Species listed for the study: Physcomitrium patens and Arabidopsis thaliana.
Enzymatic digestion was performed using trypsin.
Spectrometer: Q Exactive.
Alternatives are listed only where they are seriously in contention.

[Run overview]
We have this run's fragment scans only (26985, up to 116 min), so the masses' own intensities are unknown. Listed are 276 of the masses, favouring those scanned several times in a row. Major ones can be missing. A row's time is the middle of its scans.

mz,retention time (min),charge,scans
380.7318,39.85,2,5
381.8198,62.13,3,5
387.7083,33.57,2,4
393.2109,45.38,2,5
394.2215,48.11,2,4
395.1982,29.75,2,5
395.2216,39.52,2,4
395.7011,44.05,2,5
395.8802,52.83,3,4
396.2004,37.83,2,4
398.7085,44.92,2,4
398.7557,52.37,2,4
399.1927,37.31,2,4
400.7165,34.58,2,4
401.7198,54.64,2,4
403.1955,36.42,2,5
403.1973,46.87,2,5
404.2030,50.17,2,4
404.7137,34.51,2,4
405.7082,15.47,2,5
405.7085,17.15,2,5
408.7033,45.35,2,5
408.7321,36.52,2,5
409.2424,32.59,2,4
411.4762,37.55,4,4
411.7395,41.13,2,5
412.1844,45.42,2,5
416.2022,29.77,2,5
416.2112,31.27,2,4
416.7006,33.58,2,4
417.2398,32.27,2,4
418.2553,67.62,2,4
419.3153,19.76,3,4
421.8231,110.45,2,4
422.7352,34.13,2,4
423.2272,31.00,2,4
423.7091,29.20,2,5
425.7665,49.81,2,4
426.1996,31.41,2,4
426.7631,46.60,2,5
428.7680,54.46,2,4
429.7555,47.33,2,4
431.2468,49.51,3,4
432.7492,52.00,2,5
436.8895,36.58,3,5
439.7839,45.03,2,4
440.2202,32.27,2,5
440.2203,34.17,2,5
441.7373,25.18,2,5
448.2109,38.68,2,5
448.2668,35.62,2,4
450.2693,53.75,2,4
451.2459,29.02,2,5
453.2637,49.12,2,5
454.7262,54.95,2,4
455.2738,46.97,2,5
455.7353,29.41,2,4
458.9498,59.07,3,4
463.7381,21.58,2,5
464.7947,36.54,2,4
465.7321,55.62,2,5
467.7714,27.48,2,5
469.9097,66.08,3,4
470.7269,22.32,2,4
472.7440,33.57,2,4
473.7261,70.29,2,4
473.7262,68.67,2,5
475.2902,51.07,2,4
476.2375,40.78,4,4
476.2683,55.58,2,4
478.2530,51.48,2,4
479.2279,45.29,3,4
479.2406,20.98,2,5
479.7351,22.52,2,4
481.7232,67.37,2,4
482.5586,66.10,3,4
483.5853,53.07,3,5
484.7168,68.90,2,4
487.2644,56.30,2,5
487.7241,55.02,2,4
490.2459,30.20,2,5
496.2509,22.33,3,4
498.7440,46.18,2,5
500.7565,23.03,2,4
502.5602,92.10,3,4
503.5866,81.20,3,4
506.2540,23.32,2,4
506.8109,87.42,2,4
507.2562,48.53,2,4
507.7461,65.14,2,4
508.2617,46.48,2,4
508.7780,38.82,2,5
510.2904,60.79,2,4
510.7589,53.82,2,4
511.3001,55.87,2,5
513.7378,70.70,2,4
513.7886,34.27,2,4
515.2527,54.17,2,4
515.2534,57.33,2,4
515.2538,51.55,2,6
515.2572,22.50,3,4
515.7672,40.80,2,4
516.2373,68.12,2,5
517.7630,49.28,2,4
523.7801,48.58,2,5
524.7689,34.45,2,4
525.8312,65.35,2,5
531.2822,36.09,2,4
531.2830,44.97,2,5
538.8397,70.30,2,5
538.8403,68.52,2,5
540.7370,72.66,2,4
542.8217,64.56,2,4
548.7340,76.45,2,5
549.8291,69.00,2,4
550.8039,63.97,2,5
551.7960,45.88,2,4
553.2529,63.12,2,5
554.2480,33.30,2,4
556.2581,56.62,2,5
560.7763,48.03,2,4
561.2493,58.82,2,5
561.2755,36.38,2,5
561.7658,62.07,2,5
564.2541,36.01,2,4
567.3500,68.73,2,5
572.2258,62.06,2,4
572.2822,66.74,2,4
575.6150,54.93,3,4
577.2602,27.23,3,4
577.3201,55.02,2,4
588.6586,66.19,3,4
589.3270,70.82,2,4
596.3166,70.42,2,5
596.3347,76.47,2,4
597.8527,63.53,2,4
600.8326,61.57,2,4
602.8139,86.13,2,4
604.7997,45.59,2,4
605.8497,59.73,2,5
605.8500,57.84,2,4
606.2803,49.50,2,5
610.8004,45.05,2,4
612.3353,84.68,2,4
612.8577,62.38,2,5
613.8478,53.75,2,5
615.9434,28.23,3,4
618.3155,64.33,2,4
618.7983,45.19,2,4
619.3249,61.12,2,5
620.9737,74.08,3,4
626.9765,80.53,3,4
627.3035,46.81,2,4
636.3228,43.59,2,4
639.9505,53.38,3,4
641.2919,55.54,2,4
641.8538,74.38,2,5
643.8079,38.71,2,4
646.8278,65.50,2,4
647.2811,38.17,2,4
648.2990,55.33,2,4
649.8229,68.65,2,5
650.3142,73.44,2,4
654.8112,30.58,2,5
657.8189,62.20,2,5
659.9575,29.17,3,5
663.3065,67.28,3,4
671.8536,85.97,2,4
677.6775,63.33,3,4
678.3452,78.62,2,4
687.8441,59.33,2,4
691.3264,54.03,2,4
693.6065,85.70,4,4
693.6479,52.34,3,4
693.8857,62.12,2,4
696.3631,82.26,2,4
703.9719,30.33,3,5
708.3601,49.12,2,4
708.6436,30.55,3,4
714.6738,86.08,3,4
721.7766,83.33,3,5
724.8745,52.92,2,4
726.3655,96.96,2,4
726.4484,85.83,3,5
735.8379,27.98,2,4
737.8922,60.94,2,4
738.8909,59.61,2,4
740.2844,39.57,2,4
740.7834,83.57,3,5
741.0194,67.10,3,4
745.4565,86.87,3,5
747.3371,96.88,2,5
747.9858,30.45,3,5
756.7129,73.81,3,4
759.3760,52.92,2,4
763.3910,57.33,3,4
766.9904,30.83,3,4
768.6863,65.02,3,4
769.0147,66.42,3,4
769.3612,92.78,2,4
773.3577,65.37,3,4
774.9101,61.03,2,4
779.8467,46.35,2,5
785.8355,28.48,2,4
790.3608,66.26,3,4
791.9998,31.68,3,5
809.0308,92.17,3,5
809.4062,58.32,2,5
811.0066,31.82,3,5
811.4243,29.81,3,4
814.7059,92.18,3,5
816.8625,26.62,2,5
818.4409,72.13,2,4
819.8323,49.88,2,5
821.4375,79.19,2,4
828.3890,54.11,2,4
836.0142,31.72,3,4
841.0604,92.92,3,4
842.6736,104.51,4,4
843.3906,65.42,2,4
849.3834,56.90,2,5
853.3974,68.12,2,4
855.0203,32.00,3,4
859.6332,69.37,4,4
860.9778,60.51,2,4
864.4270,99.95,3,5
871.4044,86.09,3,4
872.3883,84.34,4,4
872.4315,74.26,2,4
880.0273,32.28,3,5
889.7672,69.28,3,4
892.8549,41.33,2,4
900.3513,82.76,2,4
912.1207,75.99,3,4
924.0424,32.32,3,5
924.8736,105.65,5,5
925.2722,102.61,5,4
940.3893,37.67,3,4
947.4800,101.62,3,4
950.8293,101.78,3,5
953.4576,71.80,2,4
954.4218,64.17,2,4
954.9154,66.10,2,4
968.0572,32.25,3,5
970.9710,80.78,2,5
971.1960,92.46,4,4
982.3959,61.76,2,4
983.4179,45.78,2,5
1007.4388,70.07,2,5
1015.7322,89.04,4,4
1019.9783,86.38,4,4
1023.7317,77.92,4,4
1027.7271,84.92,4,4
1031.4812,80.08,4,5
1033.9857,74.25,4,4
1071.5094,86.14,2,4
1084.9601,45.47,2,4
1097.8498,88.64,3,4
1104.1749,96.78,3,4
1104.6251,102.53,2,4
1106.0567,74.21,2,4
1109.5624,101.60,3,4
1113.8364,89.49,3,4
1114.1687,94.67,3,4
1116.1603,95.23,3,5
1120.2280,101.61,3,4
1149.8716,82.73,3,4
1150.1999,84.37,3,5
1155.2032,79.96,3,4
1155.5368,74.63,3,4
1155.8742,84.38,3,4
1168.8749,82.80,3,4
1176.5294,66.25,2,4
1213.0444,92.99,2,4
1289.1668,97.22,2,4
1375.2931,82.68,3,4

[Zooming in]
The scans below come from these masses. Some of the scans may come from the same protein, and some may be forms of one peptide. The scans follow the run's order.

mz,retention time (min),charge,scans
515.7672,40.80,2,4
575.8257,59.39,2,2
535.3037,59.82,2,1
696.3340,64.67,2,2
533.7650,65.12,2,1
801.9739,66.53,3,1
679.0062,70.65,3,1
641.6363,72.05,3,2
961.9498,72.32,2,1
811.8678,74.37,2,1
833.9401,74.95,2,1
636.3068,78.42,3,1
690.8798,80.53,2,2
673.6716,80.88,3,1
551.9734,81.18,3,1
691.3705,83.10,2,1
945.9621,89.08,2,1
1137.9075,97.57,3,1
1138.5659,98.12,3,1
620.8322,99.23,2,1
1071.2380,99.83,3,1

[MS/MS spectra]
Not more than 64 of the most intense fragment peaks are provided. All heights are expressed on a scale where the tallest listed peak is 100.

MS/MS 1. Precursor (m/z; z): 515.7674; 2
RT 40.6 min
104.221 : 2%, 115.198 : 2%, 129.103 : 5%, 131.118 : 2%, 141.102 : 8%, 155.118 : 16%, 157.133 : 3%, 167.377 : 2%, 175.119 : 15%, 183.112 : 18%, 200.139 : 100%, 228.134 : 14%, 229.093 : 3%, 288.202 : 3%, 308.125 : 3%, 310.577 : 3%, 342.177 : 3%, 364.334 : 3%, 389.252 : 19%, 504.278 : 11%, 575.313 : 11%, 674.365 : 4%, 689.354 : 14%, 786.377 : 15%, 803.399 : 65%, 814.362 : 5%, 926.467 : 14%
Matches:
  LNNNALESR: 98%
From: CRM domain-containing protein (LOC112290331, A0A2K1JMB7, Physcomitrium patens)
Assigned peaks: y1 175.12, a2 200.14, b2 228.13, internal-NN 229.09, b3 342.18, y4 504.28, y5 575.31, y6 689.35, y7-NH3 786.38, y7 803.40

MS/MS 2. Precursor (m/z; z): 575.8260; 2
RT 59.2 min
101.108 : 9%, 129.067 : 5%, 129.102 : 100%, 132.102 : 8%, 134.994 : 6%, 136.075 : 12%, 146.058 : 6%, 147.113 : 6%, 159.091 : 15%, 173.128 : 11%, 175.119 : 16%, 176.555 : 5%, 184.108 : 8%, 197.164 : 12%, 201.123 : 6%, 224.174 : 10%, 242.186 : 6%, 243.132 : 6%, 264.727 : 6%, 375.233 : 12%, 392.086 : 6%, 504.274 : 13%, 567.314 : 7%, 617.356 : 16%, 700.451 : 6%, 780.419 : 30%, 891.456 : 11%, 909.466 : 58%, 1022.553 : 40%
Matches:
  KLEYLELSR: 99%
From: Polygalacturonase inhibitor 2 (PGIP2, Q9M5J8)
Assigned peaks: a1 101.11, imm. Y 136.08, internal-LS-CO 173.13, y1 175.12, internal-LS 201.12, b2-H2O 224.17, b2 242.19, internal-LE 243.13, y3 375.23, y4 504.27, precursor-NH3²⁺ 567.31, y5 617.36, y6 780.42, y7-H2O 891.46, y7 909.47, y8 1022.55

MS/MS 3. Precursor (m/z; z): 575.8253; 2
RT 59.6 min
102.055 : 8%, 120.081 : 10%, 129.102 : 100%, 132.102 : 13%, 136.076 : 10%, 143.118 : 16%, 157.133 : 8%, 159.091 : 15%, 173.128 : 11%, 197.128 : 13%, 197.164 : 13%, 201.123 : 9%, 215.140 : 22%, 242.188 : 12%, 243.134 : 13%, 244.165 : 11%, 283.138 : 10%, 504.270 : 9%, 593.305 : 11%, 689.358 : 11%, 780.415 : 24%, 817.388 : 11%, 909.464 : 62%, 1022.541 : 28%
Same precursor as scan 2 and at about the same time. Recurring here: scan 2's b2, y4, y6, y7 and y8.
Matches:
  KLEYLELSR: 99%
From: Polygalacturonase inhibitor 2 (PGIP2, Q9M5J8)
Assigned peaks: imm. E 102.06, imm. Y 136.08, b2 242.19, y4 504.27, y6 780.42, y7 909.46, y8 1022.54

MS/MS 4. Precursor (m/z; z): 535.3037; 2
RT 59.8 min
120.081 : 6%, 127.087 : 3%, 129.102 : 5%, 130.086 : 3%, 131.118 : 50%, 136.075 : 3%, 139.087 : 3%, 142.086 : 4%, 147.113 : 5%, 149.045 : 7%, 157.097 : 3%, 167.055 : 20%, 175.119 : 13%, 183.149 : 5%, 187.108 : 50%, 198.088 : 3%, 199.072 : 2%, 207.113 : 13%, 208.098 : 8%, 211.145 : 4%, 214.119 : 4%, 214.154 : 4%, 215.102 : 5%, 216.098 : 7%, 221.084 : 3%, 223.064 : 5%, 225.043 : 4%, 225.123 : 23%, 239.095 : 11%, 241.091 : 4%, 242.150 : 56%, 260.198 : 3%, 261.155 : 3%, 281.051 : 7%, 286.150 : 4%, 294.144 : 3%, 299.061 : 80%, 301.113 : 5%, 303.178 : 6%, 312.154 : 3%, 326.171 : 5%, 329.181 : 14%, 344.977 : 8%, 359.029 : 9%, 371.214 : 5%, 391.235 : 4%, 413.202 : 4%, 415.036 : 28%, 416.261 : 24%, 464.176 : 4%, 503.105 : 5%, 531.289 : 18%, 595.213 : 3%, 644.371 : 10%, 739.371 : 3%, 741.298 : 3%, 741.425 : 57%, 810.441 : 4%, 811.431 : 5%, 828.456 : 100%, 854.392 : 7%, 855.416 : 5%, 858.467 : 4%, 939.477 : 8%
Matches:
  LQSPIDIQR: 99%
From: Alpha carbonic anhydrase 1, chloroplastic (ACA1, O04846)
Assigned peaks: y1 175.12, internal-PI-CO 183.15, internal-QS-H2O 198.09, internal-PI 211.15, a2 214.15, internal-QS 216.10, b2-NH3 225.12, b2 242.15, y2-NH3 286.15, y2 303.18, b3-NH3 312.15, internal-PID 326.17, b3 329.18, y6²⁺ 371.21, internal-SPID 413.20, y3 416.26, y4 531.29, y5 644.37, y6 741.43, y7-H2O 810.44, y7-NH3 811.43, y7 828.46

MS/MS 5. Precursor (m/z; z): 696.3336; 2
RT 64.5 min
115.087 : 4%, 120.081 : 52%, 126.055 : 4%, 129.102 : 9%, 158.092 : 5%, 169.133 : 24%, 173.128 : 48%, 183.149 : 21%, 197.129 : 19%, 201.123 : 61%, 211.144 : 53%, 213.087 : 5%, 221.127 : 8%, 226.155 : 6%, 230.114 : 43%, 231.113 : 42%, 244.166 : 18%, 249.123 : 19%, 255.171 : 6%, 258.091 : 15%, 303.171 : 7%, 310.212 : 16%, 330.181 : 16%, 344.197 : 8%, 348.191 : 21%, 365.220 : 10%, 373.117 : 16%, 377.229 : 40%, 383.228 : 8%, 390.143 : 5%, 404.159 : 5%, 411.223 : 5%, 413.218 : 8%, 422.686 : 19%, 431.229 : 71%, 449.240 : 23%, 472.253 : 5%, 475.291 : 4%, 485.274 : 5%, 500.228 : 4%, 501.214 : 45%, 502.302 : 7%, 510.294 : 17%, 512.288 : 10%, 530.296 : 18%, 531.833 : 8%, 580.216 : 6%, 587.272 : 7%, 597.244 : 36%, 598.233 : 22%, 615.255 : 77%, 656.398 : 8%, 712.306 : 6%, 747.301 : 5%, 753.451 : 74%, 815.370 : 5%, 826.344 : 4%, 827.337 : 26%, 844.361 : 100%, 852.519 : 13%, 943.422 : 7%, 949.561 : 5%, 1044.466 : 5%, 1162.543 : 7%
Matches:
  SLFTVPC(cam)DKNPN: 99%
From: At1g49750 (At1g49750, Q9FXA1)
Assigned peaks: imm. F 120.08, internal-VP-CO 169.13, a2 173.13, internal-VP 197.13, b2 201.12, y2-NH3 213.09, internal-FT-CO 221.13, y2 230.11, internal-FT-H2O 231.11, internal-FT 249.12, internal-PC(cam) 258.09, b3-H2O 330.18, b3 348.19, internal-PC(cam)D 373.12, internal-C(cam)DK 404.16, y7²⁺ 422.69, b4-H2O 431.23, b4 449.24, y4 472.25, internal-PC(cam)DK 501.21, b5-H2O 530.30, y5 587.27, internal-PC(cam)DKN 615.26, internal-PC(cam)DKNP 712.31, y6 747.30, y7-H2O 826.34, y7-NH3 827.34, y7 844.36, y8 943.42, y9 1044.47, b10 1162.54

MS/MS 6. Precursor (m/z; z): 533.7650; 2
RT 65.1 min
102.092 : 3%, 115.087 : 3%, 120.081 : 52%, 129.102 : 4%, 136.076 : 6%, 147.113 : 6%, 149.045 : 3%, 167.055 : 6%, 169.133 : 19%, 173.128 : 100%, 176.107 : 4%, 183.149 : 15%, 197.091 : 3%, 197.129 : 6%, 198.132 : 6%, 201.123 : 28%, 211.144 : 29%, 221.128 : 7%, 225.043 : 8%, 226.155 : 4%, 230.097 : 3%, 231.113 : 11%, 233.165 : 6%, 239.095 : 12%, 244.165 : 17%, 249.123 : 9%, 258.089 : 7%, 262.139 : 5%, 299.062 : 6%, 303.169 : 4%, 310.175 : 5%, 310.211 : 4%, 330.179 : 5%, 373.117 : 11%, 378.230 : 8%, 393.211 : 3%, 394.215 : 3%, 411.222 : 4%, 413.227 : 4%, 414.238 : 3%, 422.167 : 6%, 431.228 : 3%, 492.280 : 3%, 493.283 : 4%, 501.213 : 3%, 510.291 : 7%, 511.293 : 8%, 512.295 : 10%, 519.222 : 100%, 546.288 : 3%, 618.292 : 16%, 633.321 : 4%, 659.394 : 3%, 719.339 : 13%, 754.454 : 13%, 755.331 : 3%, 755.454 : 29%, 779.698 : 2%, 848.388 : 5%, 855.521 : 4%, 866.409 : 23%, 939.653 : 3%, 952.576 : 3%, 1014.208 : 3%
Against scan 5, this peptide measures about 325.14 Da lighter. Recurring here: that scan's b2. Moved by the same mass: scan 5's y4 to 147.11 (y1 here), y5 to 262.14 (y2 here), y6 to 422.17 (y3 here), y7 to 519.22 (y4 here), y8 to 618.29 (y5 here).
Matches:
  SLFTVPC(cam)DK: 99%
From: At1g49750 (At1g49750, Q9FXA1)
Assigned peaks: imm. F 120.08, y1-H2O 129.10, y1 147.11, internal-VP-CO 169.13, a2 173.13, internal-VP 197.13, b2 201.12, internal-FT-CO 221.13, internal-PC(cam)-CO 230.10, internal-FT-H2O 231.11, internal-FT 249.12, internal-PC(cam) 258.09, y2 262.14, b3-H2O 330.18, internal-PC(cam)D 373.12, y3 422.17, b4-H2O 431.23, y4-H2O 501.21, y4 519.22, y5 618.29, y6 719.34, y7-H2O 848.39, y7 866.41

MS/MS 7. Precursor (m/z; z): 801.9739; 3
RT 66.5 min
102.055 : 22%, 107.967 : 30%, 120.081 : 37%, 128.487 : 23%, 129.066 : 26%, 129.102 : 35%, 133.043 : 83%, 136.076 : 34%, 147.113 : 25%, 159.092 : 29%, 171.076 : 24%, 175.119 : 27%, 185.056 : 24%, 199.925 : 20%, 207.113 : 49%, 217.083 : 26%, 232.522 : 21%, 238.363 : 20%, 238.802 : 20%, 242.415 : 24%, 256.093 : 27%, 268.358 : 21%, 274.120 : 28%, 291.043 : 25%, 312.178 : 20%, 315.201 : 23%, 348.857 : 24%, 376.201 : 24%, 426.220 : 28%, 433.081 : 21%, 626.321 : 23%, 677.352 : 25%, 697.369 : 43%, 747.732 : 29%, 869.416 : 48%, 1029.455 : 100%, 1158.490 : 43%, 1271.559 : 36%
Matches:
  TDC(cam)C(cam)SWYC(cam)LEC(cam)GDATVNHR: 90%
From: Polygalacturonase inhibitor 2 (PGIP2, Q9M5J8) (or a close relative)
Assigned peaks: imm. E 102.06, imm. C(cam) 133.04, imm. Y 136.08, imm. W 159.09, y1 175.12, b2 217.08, y2 312.18, y3 426.22, y6 697.37, y8 869.42, y9 1029.46, y10 1158.49, y11 1271.56

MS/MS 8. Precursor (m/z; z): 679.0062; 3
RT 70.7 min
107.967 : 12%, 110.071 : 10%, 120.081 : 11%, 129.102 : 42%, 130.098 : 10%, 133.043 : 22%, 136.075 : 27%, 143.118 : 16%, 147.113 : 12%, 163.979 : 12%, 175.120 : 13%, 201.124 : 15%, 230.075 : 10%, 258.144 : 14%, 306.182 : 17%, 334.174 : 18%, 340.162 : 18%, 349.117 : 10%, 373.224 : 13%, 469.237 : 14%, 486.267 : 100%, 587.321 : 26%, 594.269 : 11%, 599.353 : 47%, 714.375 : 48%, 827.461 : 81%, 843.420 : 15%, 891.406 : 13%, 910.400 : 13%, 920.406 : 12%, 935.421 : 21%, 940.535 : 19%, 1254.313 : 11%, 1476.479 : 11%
Matches:
  KIMDVSM(ox)NC(cam)ILDLPNQK: 98%
From: At1g49750 (At1g49750, Q9FXA1)
Assigned peaks: y1-H2O 129.10, imm. C(cam) 133.04, y1 147.11, y2-NH3 258.14, internal-PNQ 340.16, internal-SM(ox)N 349.12, b3 373.22, y4-NH3 469.24, y4 486.27, b5 587.32, y5 599.35, y6 714.38, y7 827.46, b8 935.42, y8 940.54

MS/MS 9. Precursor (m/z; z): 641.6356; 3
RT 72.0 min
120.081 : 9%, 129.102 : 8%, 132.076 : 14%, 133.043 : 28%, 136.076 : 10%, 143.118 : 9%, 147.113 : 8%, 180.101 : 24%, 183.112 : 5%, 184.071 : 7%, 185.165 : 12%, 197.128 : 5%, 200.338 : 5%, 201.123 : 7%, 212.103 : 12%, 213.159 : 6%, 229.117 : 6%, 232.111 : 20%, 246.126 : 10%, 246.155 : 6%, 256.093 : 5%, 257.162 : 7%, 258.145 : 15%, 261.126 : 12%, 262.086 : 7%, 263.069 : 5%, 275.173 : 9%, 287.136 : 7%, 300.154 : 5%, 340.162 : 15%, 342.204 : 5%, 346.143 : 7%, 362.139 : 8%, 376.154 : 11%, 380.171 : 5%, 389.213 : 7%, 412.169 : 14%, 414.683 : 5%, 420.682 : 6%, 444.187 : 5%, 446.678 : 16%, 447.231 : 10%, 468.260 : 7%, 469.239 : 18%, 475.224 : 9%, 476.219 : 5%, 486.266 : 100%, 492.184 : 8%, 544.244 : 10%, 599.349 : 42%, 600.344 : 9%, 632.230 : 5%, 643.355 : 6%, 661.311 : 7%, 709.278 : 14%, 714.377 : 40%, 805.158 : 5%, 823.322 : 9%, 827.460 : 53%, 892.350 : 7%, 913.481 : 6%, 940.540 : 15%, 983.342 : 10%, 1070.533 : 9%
Compared with scan 8, the neutral mass is about 112.11 Da lighter. The peaks in common include that scan's y1, y4, y5, y6, y7 and y8. Moved by the same mass: scan 8's b8 to 823.32 (b7 here).
Matches:
  IM(ox)DVSM(ox)NC(cam)ILDLPNQK: 99%
From: At1g49750 (At1g49750, Q9FXA1)
Assigned peaks: y1-H2O 129.10, imm. C(cam) 133.04, y1 147.11, b2-CH4SO 197.13, internal-LD-CO 201.12, internal-PN 212.10, internal-LD 229.12, y2-H2O 257.16, y2-NH3 258.15, b2 261.13, internal-M(ox)N 262.09, internal-M(ox)D 263.07, y2 275.17, internal-PNQ 340.16, internal-ILD 342.20, internal-M(ox)DV 362.14, b3 376.15, y3 389.21, y4-NH3 469.24, b4 475.22, y4 486.27, b5-H2O 544.24, y5 599.35, b6 709.28, y6 714.38, b7 823.32, y7 827.46, y8 940.54

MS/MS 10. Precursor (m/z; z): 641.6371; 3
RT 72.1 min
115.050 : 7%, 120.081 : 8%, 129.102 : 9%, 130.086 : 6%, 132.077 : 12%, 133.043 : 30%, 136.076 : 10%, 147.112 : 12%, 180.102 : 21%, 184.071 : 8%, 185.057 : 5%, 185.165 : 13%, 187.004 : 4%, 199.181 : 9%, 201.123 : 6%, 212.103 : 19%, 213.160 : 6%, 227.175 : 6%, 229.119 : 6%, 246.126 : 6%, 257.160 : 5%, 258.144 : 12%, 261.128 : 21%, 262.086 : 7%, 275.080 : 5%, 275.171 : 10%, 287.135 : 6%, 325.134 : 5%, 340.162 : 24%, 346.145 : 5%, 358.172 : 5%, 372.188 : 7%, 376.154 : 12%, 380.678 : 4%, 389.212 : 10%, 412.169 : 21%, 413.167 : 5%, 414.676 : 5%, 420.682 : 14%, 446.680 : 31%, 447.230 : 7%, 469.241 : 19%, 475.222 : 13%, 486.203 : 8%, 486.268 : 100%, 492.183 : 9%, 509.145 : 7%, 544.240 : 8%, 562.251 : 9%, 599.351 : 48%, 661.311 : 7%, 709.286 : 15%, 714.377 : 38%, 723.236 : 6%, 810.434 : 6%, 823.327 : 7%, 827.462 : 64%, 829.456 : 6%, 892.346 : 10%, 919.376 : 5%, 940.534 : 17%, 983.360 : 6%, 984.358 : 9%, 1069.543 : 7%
Same precursor as scan 9 and at about the same time. Recurring here: that scan's y1, y2, y3, y4, y5, y6, y7 and y8.
Matches:
  IM(ox)DVSM(ox)NC(cam)ILDLPNQK: 99%
From: At1g49750 (At1g49750, Q9FXA1)
Assigned peaks: y1-H2O 129.10, y1-NH3 130.09, imm. C(cam) 133.04, y1 147.11, internal-IL-CO 199.18, internal-LD-CO 201.12, internal-PN 212.10, internal-IL 227.18, internal-LD 229.12, y2-H2O 257.16, y2-NH3 258.14, b2 261.13, internal-M(ox)N 262.09, internal-NC(cam) 275.08, y2 275.17, internal-PNQ 340.16, y3-NH3 372.19, b3 376.15, y3 389.21, y4-NH3 469.24, b4 475.22, y4 486.27, internal-SM(ox)NC(cam) 509.15, b5-H2O 544.24, b5 562.25, y5 599.35, b6 709.29, y6 714.38, y7-NH3 810.43, b7 823.33, y7 827.46, y8 940.53, b8 983.36

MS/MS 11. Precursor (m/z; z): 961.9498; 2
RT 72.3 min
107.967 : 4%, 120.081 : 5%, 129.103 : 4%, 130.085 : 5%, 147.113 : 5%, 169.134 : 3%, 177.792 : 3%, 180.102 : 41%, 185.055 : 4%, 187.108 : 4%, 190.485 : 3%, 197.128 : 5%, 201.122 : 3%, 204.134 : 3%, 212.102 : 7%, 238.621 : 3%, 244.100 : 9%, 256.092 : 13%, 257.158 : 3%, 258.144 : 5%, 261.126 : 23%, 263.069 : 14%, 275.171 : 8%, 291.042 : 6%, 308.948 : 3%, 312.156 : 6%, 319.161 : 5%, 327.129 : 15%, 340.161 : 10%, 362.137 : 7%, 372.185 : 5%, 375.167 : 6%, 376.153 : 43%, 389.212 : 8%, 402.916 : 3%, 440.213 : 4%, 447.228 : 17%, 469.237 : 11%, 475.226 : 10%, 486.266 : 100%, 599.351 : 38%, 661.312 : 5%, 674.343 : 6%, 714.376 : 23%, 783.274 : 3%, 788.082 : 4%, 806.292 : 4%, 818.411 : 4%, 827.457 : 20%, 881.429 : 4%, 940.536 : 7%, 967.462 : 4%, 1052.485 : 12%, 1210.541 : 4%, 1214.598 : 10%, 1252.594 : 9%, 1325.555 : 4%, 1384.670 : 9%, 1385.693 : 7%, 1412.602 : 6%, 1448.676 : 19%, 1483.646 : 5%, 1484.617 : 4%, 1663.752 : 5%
Same neutral mass as scan 9, at another charge and at about the same time. Shared peaks include that scan's y1, y2, y3, y4, y5, y6, y7 and y8.
Matches:
  IM(ox)DVSM(ox)NC(cam)ILDLPNQK: 99%
From: At1g49750 (At1g49750, Q9FXA1)
Assigned peaks: y1-H2O 129.10, y1-NH3 130.09, y1 147.11, internal-VS 187.11, b2-CH4SO 197.13, internal-PN 212.10, y2-H2O 257.16, y2-NH3 258.14, b2 261.13, internal-M(ox)D 263.07, y2 275.17, b3-CH4SO 312.16, internal-PNQ 340.16, internal-M(ox)DV 362.14, y3-NH3 372.19, b3 376.15, y3 389.21, internal-DLPN 440.21, a4 447.23, y4-NH3 469.24, b4 475.23, y4 486.27, y5 599.35, y6 714.38, b7-NH3 806.29, y7 827.46, y8 940.54, y12 1448.68

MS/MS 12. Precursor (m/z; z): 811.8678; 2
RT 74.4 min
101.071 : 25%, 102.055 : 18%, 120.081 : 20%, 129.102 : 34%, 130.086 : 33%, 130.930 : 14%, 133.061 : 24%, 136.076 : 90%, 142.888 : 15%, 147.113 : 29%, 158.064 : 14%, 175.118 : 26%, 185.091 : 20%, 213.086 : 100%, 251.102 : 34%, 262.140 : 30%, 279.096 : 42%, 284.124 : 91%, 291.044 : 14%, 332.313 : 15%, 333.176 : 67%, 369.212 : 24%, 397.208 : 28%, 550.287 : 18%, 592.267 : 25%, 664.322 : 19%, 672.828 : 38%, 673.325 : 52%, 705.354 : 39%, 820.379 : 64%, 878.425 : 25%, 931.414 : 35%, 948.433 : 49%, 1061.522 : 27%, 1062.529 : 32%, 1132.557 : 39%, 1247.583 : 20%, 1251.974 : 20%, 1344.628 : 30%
Matches:
  YDPDALQDLC(cam)VADK: 99%
From: Germin-like protein subfamily 2 member 2 (At1g02335, Q9FZ27)
Assigned peaks: imm. Q 101.07, y1-H2O 129.10, y1-NH3 130.09, imm. Y 136.08, y1 147.11, internal-DP-CO 185.09, internal-DP 213.09, a2 251.10, y2 262.14, b2 279.10, internal-PDA 284.12, y3 333.18, internal-PDAL 397.21, y5 592.27, y12-NH3²⁺ 664.32, y12²⁺ 672.83, y12²⁺ isotope 673.33, y6 705.35, y7 820.38, y8-NH3 931.41, y8 948.43, y9 1061.52, y9 isotope 1062.53, y10 1132.56, y11 1247.58, y12 1344.63

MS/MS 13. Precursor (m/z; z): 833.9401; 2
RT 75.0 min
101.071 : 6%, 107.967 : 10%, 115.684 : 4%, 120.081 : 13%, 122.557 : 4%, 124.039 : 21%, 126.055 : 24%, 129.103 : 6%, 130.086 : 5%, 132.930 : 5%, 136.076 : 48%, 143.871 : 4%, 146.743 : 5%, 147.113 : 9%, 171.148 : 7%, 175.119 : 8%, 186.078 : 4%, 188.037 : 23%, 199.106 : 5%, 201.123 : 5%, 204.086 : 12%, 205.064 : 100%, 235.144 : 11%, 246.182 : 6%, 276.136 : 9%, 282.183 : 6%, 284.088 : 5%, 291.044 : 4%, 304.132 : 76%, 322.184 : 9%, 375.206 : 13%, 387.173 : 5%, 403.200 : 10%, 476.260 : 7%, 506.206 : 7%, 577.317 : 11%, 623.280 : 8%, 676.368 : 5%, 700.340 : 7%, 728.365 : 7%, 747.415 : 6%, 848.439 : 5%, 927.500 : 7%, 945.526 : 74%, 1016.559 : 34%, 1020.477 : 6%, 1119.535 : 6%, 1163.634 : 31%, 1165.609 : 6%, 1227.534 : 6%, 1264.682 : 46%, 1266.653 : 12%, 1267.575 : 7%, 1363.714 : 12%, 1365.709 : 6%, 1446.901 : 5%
Matches:
  GM(ox)VVTFAPTGLTTEVK: 99%
From: Elongation factor 1-alpha 1 (A1, P0DH99)
Assigned peaks: imm. F 120.08, y1-H2O 129.10, y1-NH3 130.09, y1 147.11, internal-PT 199.11, internal-VT 201.12, b2 205.06, y2 246.18, a3 276.14, b3 304.13, a4 375.21, b4 403.20, y5 577.32, y7 747.42, y9 945.53, y10 1016.56, y11 1163.63, y12 1264.68

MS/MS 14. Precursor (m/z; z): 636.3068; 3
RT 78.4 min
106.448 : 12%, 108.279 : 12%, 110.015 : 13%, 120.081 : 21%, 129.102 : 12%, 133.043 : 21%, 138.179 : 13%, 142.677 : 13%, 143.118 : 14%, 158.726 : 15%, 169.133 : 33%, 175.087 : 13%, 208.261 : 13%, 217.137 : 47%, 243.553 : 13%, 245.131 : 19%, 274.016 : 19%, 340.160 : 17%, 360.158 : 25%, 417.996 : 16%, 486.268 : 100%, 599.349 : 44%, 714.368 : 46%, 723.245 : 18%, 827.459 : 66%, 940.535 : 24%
Relative to scan 9, this peptide measures about 15.99 Da lighter. Recurring here: that scan's y4, y5, y6, y7 and y8. Shifted by that mass: scan 9's b3 to 360.16.
Matches:
  IMDVSM(ox)NC(cam)ILDLPNQK: 90%
From: At1g49750 (At1g49750, Q9FXA1)
Assigned peaks: y1-H2O 129.10, imm. C(cam) 133.04, a2 217.14, b2 245.13, internal-PNQ 340.16, b3 360.16, y4 486.27, y5 599.35, y6 714.37, y7 827.46, y8 940.54

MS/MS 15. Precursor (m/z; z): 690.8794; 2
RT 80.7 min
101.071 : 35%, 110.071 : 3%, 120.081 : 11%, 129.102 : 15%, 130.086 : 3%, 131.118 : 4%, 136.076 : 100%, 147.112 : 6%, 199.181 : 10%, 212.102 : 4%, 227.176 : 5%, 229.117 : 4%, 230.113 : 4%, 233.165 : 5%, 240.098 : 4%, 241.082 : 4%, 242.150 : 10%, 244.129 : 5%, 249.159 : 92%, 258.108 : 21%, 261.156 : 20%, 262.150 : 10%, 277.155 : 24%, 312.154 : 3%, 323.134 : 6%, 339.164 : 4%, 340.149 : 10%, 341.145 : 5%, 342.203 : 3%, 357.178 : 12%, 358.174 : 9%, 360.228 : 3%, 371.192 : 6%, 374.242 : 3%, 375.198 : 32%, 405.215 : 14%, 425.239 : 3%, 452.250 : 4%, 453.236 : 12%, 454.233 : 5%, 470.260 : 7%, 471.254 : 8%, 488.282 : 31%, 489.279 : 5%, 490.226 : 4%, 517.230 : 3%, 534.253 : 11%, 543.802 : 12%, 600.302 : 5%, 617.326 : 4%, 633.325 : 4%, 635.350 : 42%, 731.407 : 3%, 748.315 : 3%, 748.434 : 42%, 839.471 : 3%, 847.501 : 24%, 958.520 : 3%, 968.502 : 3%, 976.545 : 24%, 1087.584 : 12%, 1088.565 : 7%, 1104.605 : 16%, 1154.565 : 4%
Matches:
  YLQEVLFLNNK: 99%
From: At1g49750 (At1g49750, Q9FXA1)
Assigned peaks: imm. Q 101.07, imm. F 120.08, y1-H2O 129.10, y1-NH3 130.09, imm. Y 136.08, y1 147.11, internal-EV 229.12, internal-QE-CO 230.11, internal-QE-H2O 240.10, internal-LQ 242.15, y2-NH3 244.13, a2 249.16, internal-QE 258.11, y2 261.16, b2 277.16, internal-QEV-H2O 339.16, internal-EVL 342.20, internal-QEV 357.18, y3-NH3 358.17, internal-VLF 360.23, internal-LQE 371.19, internal-LFL 374.24, y3 375.20, b3 405.22, internal-LQEV 470.26, y4-NH3 471.25, y4 488.28, b4-NH3 517.23, b4 534.25, y9-H2O²⁺ 543.80, b5 633.33, y5 635.35, y6-NH3 731.41, y6 748.43, y7 847.50, y8 976.55, y9-NH3 1087.58, y9 1104.61

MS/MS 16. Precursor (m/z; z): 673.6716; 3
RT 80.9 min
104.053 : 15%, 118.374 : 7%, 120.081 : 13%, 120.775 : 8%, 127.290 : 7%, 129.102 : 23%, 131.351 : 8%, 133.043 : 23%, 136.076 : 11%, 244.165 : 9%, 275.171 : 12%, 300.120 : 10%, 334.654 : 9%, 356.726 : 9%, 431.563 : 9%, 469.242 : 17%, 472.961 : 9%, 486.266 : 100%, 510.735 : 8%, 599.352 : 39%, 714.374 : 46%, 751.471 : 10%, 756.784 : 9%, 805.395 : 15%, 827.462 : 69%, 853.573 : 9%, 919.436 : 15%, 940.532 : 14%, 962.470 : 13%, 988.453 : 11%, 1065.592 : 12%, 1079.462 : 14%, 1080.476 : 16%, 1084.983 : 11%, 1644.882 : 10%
Compared with scan 8, this peptide measures about 16.00 Da lighter. The peaks in common include that scan's y4, y5, y6, y7 and y8. Moved by the same mass: that scan's b8 to 919.44.
Matches:
  KIMDVSMNC(cam)ILDLPNQK: 99%
From: At1g49750 (At1g49750, Q9FXA1)
Assigned peaks: imm. M 104.05, y1-H2O 129.10, imm. C(cam) 133.04, y2 275.17, y4-NH3 469.24, y4 486.27, y5 599.35, y6 714.37, b7 805.40, y7 827.46, b8 919.44, y8 940.53, b9 1079.46

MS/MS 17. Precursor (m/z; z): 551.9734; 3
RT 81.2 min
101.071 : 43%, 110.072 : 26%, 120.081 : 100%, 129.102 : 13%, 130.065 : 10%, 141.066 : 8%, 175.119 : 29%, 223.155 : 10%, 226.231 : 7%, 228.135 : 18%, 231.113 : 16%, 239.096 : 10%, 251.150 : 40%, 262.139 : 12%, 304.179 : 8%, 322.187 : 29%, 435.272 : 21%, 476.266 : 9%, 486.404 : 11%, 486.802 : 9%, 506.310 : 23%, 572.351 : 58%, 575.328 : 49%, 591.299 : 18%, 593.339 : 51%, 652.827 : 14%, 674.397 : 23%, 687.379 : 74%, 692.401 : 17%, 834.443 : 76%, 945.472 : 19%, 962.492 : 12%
Matches:
  HLALASVQFN(deam)GLNLR: 99%
From: At1g49750 (At1g49750, Q9FXA1)
Assigned peaks: imm. Q 101.07, imm. H 110.07, imm. F 120.08, y1 175.12, a2 223.16, internal-VQ 228.14, b2 251.15, b3-H2O 304.18, b3 322.19, b4 435.27, b5 506.31, y5 572.35, b6-H2O 575.33, b6 593.34, b7-H2O 674.40, y6 687.38, b7 692.40, y7 834.44, y8-NH3 945.47

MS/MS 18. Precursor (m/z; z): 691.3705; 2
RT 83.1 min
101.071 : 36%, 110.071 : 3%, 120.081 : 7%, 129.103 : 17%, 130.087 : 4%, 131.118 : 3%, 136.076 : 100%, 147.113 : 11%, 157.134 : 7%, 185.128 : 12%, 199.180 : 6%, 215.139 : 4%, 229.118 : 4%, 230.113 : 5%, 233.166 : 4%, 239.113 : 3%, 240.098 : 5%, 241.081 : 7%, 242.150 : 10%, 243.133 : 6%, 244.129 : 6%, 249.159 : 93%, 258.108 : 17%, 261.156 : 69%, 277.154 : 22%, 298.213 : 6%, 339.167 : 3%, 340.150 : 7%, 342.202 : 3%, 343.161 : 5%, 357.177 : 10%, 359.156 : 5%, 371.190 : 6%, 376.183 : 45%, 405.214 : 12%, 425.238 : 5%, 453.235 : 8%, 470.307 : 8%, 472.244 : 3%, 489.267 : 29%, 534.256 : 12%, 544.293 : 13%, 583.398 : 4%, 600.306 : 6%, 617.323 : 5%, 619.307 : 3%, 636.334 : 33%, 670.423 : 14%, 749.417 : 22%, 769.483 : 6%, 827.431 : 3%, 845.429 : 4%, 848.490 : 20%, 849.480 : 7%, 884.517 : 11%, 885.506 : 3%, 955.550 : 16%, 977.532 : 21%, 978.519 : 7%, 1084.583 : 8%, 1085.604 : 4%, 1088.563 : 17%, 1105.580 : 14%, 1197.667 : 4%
Against scan 15, this peptide measures about 0.98 Da heavier. Recurring here: scan 15's b2, b3, b4, y1 and y2. Shifted by that mass: scan 15's y3 to 376.18, y4 to 489.27, y5 to 636.33, y6 to 749.42, y7 to 848.49.
Matches:
  YLQEVLFLN(deam)NK: 95%
From: At1g49750 (At1g49750, Q9FXA1)
Assigned peaks: imm. Q 101.07, imm. F 120.08, y1-H2O 129.10, y1-NH3 130.09, imm. Y 136.08, y1 147.11, internal-EV 229.12, internal-QE-CO 230.11, internal-QE-H2O 240.10, internal-LQ 242.15, y2-NH3 244.13, a2 249.16, internal-QE 258.11, y2 261.16, b2 277.15, internal-QEV-H2O 339.17, internal-EVL 342.20, internal-LN(deam)N 343.16, internal-QEV 357.18, y3-NH3 359.16, internal-LQE 371.19, y3 376.18, b3 405.21, y4-NH3 472.24, y4 489.27, b4 534.26, y9-H2O²⁺ 544.29, y5-NH3 619.31, y5 636.33, y6 749.42, y7 848.49, y8 977.53, y9-NH3 1088.56, y9 1105.58

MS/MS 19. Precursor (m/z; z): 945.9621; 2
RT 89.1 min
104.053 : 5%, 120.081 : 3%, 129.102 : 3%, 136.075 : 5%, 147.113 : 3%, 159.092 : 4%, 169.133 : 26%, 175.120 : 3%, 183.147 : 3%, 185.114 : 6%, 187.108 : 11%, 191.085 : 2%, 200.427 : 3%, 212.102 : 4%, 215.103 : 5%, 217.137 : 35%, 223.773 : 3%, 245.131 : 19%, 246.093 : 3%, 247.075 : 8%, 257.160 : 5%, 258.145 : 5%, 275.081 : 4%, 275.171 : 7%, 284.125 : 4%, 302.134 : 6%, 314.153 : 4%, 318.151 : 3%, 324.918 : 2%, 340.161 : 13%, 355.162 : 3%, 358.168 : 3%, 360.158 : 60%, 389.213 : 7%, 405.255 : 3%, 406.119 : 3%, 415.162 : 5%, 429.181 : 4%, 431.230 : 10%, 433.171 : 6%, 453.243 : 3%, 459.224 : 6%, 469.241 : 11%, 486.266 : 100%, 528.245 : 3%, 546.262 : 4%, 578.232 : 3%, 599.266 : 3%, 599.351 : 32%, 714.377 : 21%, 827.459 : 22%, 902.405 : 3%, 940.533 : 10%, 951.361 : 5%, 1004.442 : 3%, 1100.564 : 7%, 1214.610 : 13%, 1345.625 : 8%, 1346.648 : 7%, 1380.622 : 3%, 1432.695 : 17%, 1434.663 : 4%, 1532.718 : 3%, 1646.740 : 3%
Relative to scan 14, this peptide measures about 15.99 Da lighter. Shared peaks include scan 14's b2, b3, y4, y5, y6, y7 and y8.
Matches:
  IMDVSMNC(cam)ILDLPNQK: 99%
From: At1g49750 (At1g49750, Q9FXA1)
Assigned peaks: imm. M 104.05, y1-H2O 129.10, y1 147.11, internal-VS 187.11, internal-PN 212.10, internal-DV 215.10, a2 217.14, b2 245.13, internal-MD 247.08, y2-H2O 257.16, y2-NH3 258.15, internal-NC(cam) 275.08, y2 275.17, internal-DVS-H2O 284.13, internal-DVS 302.13, internal-PNQ 340.16, b3 360.16, y3 389.21, internal-MNC(cam) 406.12, a4 431.23, internal-MDVS 433.17, internal-LPNQ 453.24, b4 459.22, y4-NH3 469.24, y4 486.27, b5-H2O 528.25, b5 546.26, y5 599.35, y6 714.38, y7 827.46, y8 940.53, b8 951.36, y9 1100.56, y10 1214.61, y12 1432.70

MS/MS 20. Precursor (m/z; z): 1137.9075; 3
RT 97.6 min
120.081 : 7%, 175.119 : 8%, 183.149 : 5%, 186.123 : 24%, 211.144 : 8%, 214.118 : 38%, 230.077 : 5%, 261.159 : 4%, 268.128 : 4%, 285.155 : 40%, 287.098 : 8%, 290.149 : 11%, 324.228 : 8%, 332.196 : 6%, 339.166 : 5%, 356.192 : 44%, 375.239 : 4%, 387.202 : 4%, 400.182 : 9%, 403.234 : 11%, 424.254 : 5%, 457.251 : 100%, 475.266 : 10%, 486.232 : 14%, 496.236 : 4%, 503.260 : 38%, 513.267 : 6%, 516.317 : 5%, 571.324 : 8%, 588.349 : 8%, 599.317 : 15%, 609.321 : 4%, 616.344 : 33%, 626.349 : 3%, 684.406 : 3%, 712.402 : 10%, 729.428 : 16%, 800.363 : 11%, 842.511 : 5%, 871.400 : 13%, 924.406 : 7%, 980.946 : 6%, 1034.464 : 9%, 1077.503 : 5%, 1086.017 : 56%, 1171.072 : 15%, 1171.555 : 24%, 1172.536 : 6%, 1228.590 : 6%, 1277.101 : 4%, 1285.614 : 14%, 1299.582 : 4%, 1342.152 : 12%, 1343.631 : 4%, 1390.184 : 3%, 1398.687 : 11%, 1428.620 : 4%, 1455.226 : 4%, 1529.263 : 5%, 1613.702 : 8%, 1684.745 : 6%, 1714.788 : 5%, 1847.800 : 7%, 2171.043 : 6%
Matches:
  GINAVTNFEMNRYDIEAVMNSSLLVGGAAAKR: 40%
  other: 60%
Assigned peaks: imm. F 120.08, y1 175.12, internal-VGG 214.12, b3-NH3 268.13, b3 285.16, b4-NH3 339.17, b4 356.19, y5 516.32, y8-NH3 712.40, y8 729.43, y9 842.51, b10 1077.50, b23-NH3²⁺ 1277.10, b23²⁺ 1285.61, b24²⁺ 1342.15

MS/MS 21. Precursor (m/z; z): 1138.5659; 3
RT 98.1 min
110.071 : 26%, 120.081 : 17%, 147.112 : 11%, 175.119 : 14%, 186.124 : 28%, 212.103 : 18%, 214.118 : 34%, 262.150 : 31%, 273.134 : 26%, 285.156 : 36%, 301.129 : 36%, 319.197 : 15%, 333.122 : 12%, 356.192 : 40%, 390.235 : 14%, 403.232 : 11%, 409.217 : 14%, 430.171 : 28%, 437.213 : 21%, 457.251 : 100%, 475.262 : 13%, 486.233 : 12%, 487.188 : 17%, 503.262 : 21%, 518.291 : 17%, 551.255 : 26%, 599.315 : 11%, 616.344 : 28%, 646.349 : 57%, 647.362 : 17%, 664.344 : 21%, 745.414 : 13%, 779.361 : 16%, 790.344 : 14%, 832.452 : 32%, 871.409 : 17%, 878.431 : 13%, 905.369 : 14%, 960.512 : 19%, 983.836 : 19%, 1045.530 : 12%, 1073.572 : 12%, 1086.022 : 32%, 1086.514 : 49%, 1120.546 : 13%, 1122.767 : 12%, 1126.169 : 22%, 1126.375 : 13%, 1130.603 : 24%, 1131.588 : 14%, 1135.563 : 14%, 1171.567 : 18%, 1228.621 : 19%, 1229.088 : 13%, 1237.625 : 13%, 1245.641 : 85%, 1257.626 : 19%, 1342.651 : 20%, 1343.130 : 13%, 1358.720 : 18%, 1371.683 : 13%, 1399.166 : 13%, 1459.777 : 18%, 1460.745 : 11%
Matches:
  GINAVTNFEM(ox)NRYDIEAVMNSSLPVGGAAAKR isolated at M+2: 50%
  other: 50%
From: AP2-like ethylene-responsive transcription factor AIL7 (AIL7, Q6J9N8), if the peptide is right
Assigned peaks: imm. F 120.08, y1 175.12, b3 285.16, b4 356.19, y14 1358.72

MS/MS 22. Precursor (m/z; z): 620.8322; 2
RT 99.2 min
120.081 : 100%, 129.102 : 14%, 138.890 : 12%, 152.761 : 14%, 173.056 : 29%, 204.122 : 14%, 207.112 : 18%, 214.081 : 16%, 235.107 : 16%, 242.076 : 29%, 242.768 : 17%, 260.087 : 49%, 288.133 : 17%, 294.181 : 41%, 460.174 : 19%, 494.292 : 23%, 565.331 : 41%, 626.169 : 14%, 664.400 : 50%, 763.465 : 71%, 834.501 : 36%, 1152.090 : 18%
Matches:
  DGSFAVVASLFK: 99%
From: Alpha carbonic anhydrase 1, chloroplastic (ACA1, O04846)
Assigned peaks: imm. F 120.08, y1-H2O 129.10, b2 173.06, internal-SF-CO 207.11, internal-SF 235.11, b3-H2O 242.08, b3 260.09, y2 294.18, b5-H2O 460.17, y4 494.29, y5 565.33, y6 664.40, y7 763.47, y8 834.50

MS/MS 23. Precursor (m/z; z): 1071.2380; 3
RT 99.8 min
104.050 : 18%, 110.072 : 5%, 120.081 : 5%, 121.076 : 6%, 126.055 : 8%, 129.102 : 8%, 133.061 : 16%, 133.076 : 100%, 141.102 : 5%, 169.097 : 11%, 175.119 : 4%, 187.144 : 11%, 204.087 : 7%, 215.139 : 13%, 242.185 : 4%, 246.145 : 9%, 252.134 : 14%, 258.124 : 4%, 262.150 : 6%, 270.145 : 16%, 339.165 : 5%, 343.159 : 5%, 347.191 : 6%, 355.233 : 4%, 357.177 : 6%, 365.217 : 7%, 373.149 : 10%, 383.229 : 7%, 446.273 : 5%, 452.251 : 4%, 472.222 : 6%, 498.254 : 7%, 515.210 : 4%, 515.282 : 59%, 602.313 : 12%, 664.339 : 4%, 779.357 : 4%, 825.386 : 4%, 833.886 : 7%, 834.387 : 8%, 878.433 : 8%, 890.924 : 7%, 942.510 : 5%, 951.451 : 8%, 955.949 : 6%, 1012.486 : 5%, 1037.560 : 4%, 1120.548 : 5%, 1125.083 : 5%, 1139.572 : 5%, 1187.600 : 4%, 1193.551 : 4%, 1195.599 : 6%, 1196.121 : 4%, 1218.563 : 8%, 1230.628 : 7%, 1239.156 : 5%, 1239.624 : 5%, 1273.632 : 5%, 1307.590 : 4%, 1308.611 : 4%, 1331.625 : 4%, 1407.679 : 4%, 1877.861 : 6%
Matches: no reliable match

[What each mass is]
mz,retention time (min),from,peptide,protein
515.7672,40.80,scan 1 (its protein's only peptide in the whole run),LNNNALESR,CRM domain-containing protein (A0A2K1JMB7) (rests on one peptide)
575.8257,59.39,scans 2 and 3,KLEYLELSR,PGIP2
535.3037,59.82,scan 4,LQSPIDIQR,ACA1
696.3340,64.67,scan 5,SLFTVPC(cam)DKNPN,At1g49750 (Q9FXA1)
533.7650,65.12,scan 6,SLFTVPC(cam)DK,At1g49750 (Q9FXA1)
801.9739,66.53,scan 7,TDC(cam)C(cam)SWYC(cam)LEC(cam)GDATVNHR,PGIP2 (or a close relative)
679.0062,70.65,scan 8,KIMDVSM(ox)NC(cam)ILDLPNQK,At1g49750 (Q9FXA1)
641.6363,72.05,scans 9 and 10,IM(ox)DVSM(ox)NC(cam)ILDLPNQK,At1g49750 (Q9FXA1)
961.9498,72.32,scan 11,IM(ox)DVSM(ox)NC(cam)ILDLPNQK,At1g49750 (Q9FXA1)
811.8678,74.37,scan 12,YDPDALQDLC(cam)VADK,At1g02335
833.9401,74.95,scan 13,GM(ox)VVTFAPTGLTTEVK,A1
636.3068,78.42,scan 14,IMDVSM(ox)NC(cam)ILDLPNQK,At1g49750 (Q9FXA1)
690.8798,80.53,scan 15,YLQEVLFLNNK,At1g49750 (Q9FXA1)
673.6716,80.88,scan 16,KIMDVSMNC(cam)ILDLPNQK,At1g49750 (Q9FXA1)
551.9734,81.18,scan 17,HLALASVQFN(deam)GLNLR,At1g49750 (Q9FXA1)
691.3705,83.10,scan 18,YLQEVLFLN(deam)NK,At1g49750 (Q9FXA1)
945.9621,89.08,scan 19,IMDVSMNC(cam)ILDLPNQK,At1g49750 (Q9FXA1)
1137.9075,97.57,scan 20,GINAVTNFEMNRYDIEAVMNSSLLVGGAAAKR (only a guess),-
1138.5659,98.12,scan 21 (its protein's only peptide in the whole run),GINAVTNFEM(ox)NRYDIEAVMNSSLPVGGAAAKR isolated at M+2 (uncertain),"AIL7, if the peptide is right (rests on one peptide)"
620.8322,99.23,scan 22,DGSFAVVASLFK,ACA1
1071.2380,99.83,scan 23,unknown,-

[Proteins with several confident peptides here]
- Scans 2, 3 and 7: 2 peptides of Polygalacturonase inhibitor 2 (PGIP2, Q9M5J8). These scans cover residues 53-71 and 168-176 of its 330 residues. 1 of the peptides could also come from a close relative.
- Scans 4 and 22: 2 peptides of Alpha carbonic anhydrase 1, chloroplastic (ACA1, O04846). These scans cover residues 57-65 and 145-156 of its 284 residues.
- Scans 5, 6, 8, 9, 10, 11, 14, 15, 16, 17, 18 and 19: 6 peptides of At1g49750 (At1g49750, Q9FXA1). These scans cover residues 168-182, 317-327, 414-430 and 450-461 of its 494 residues.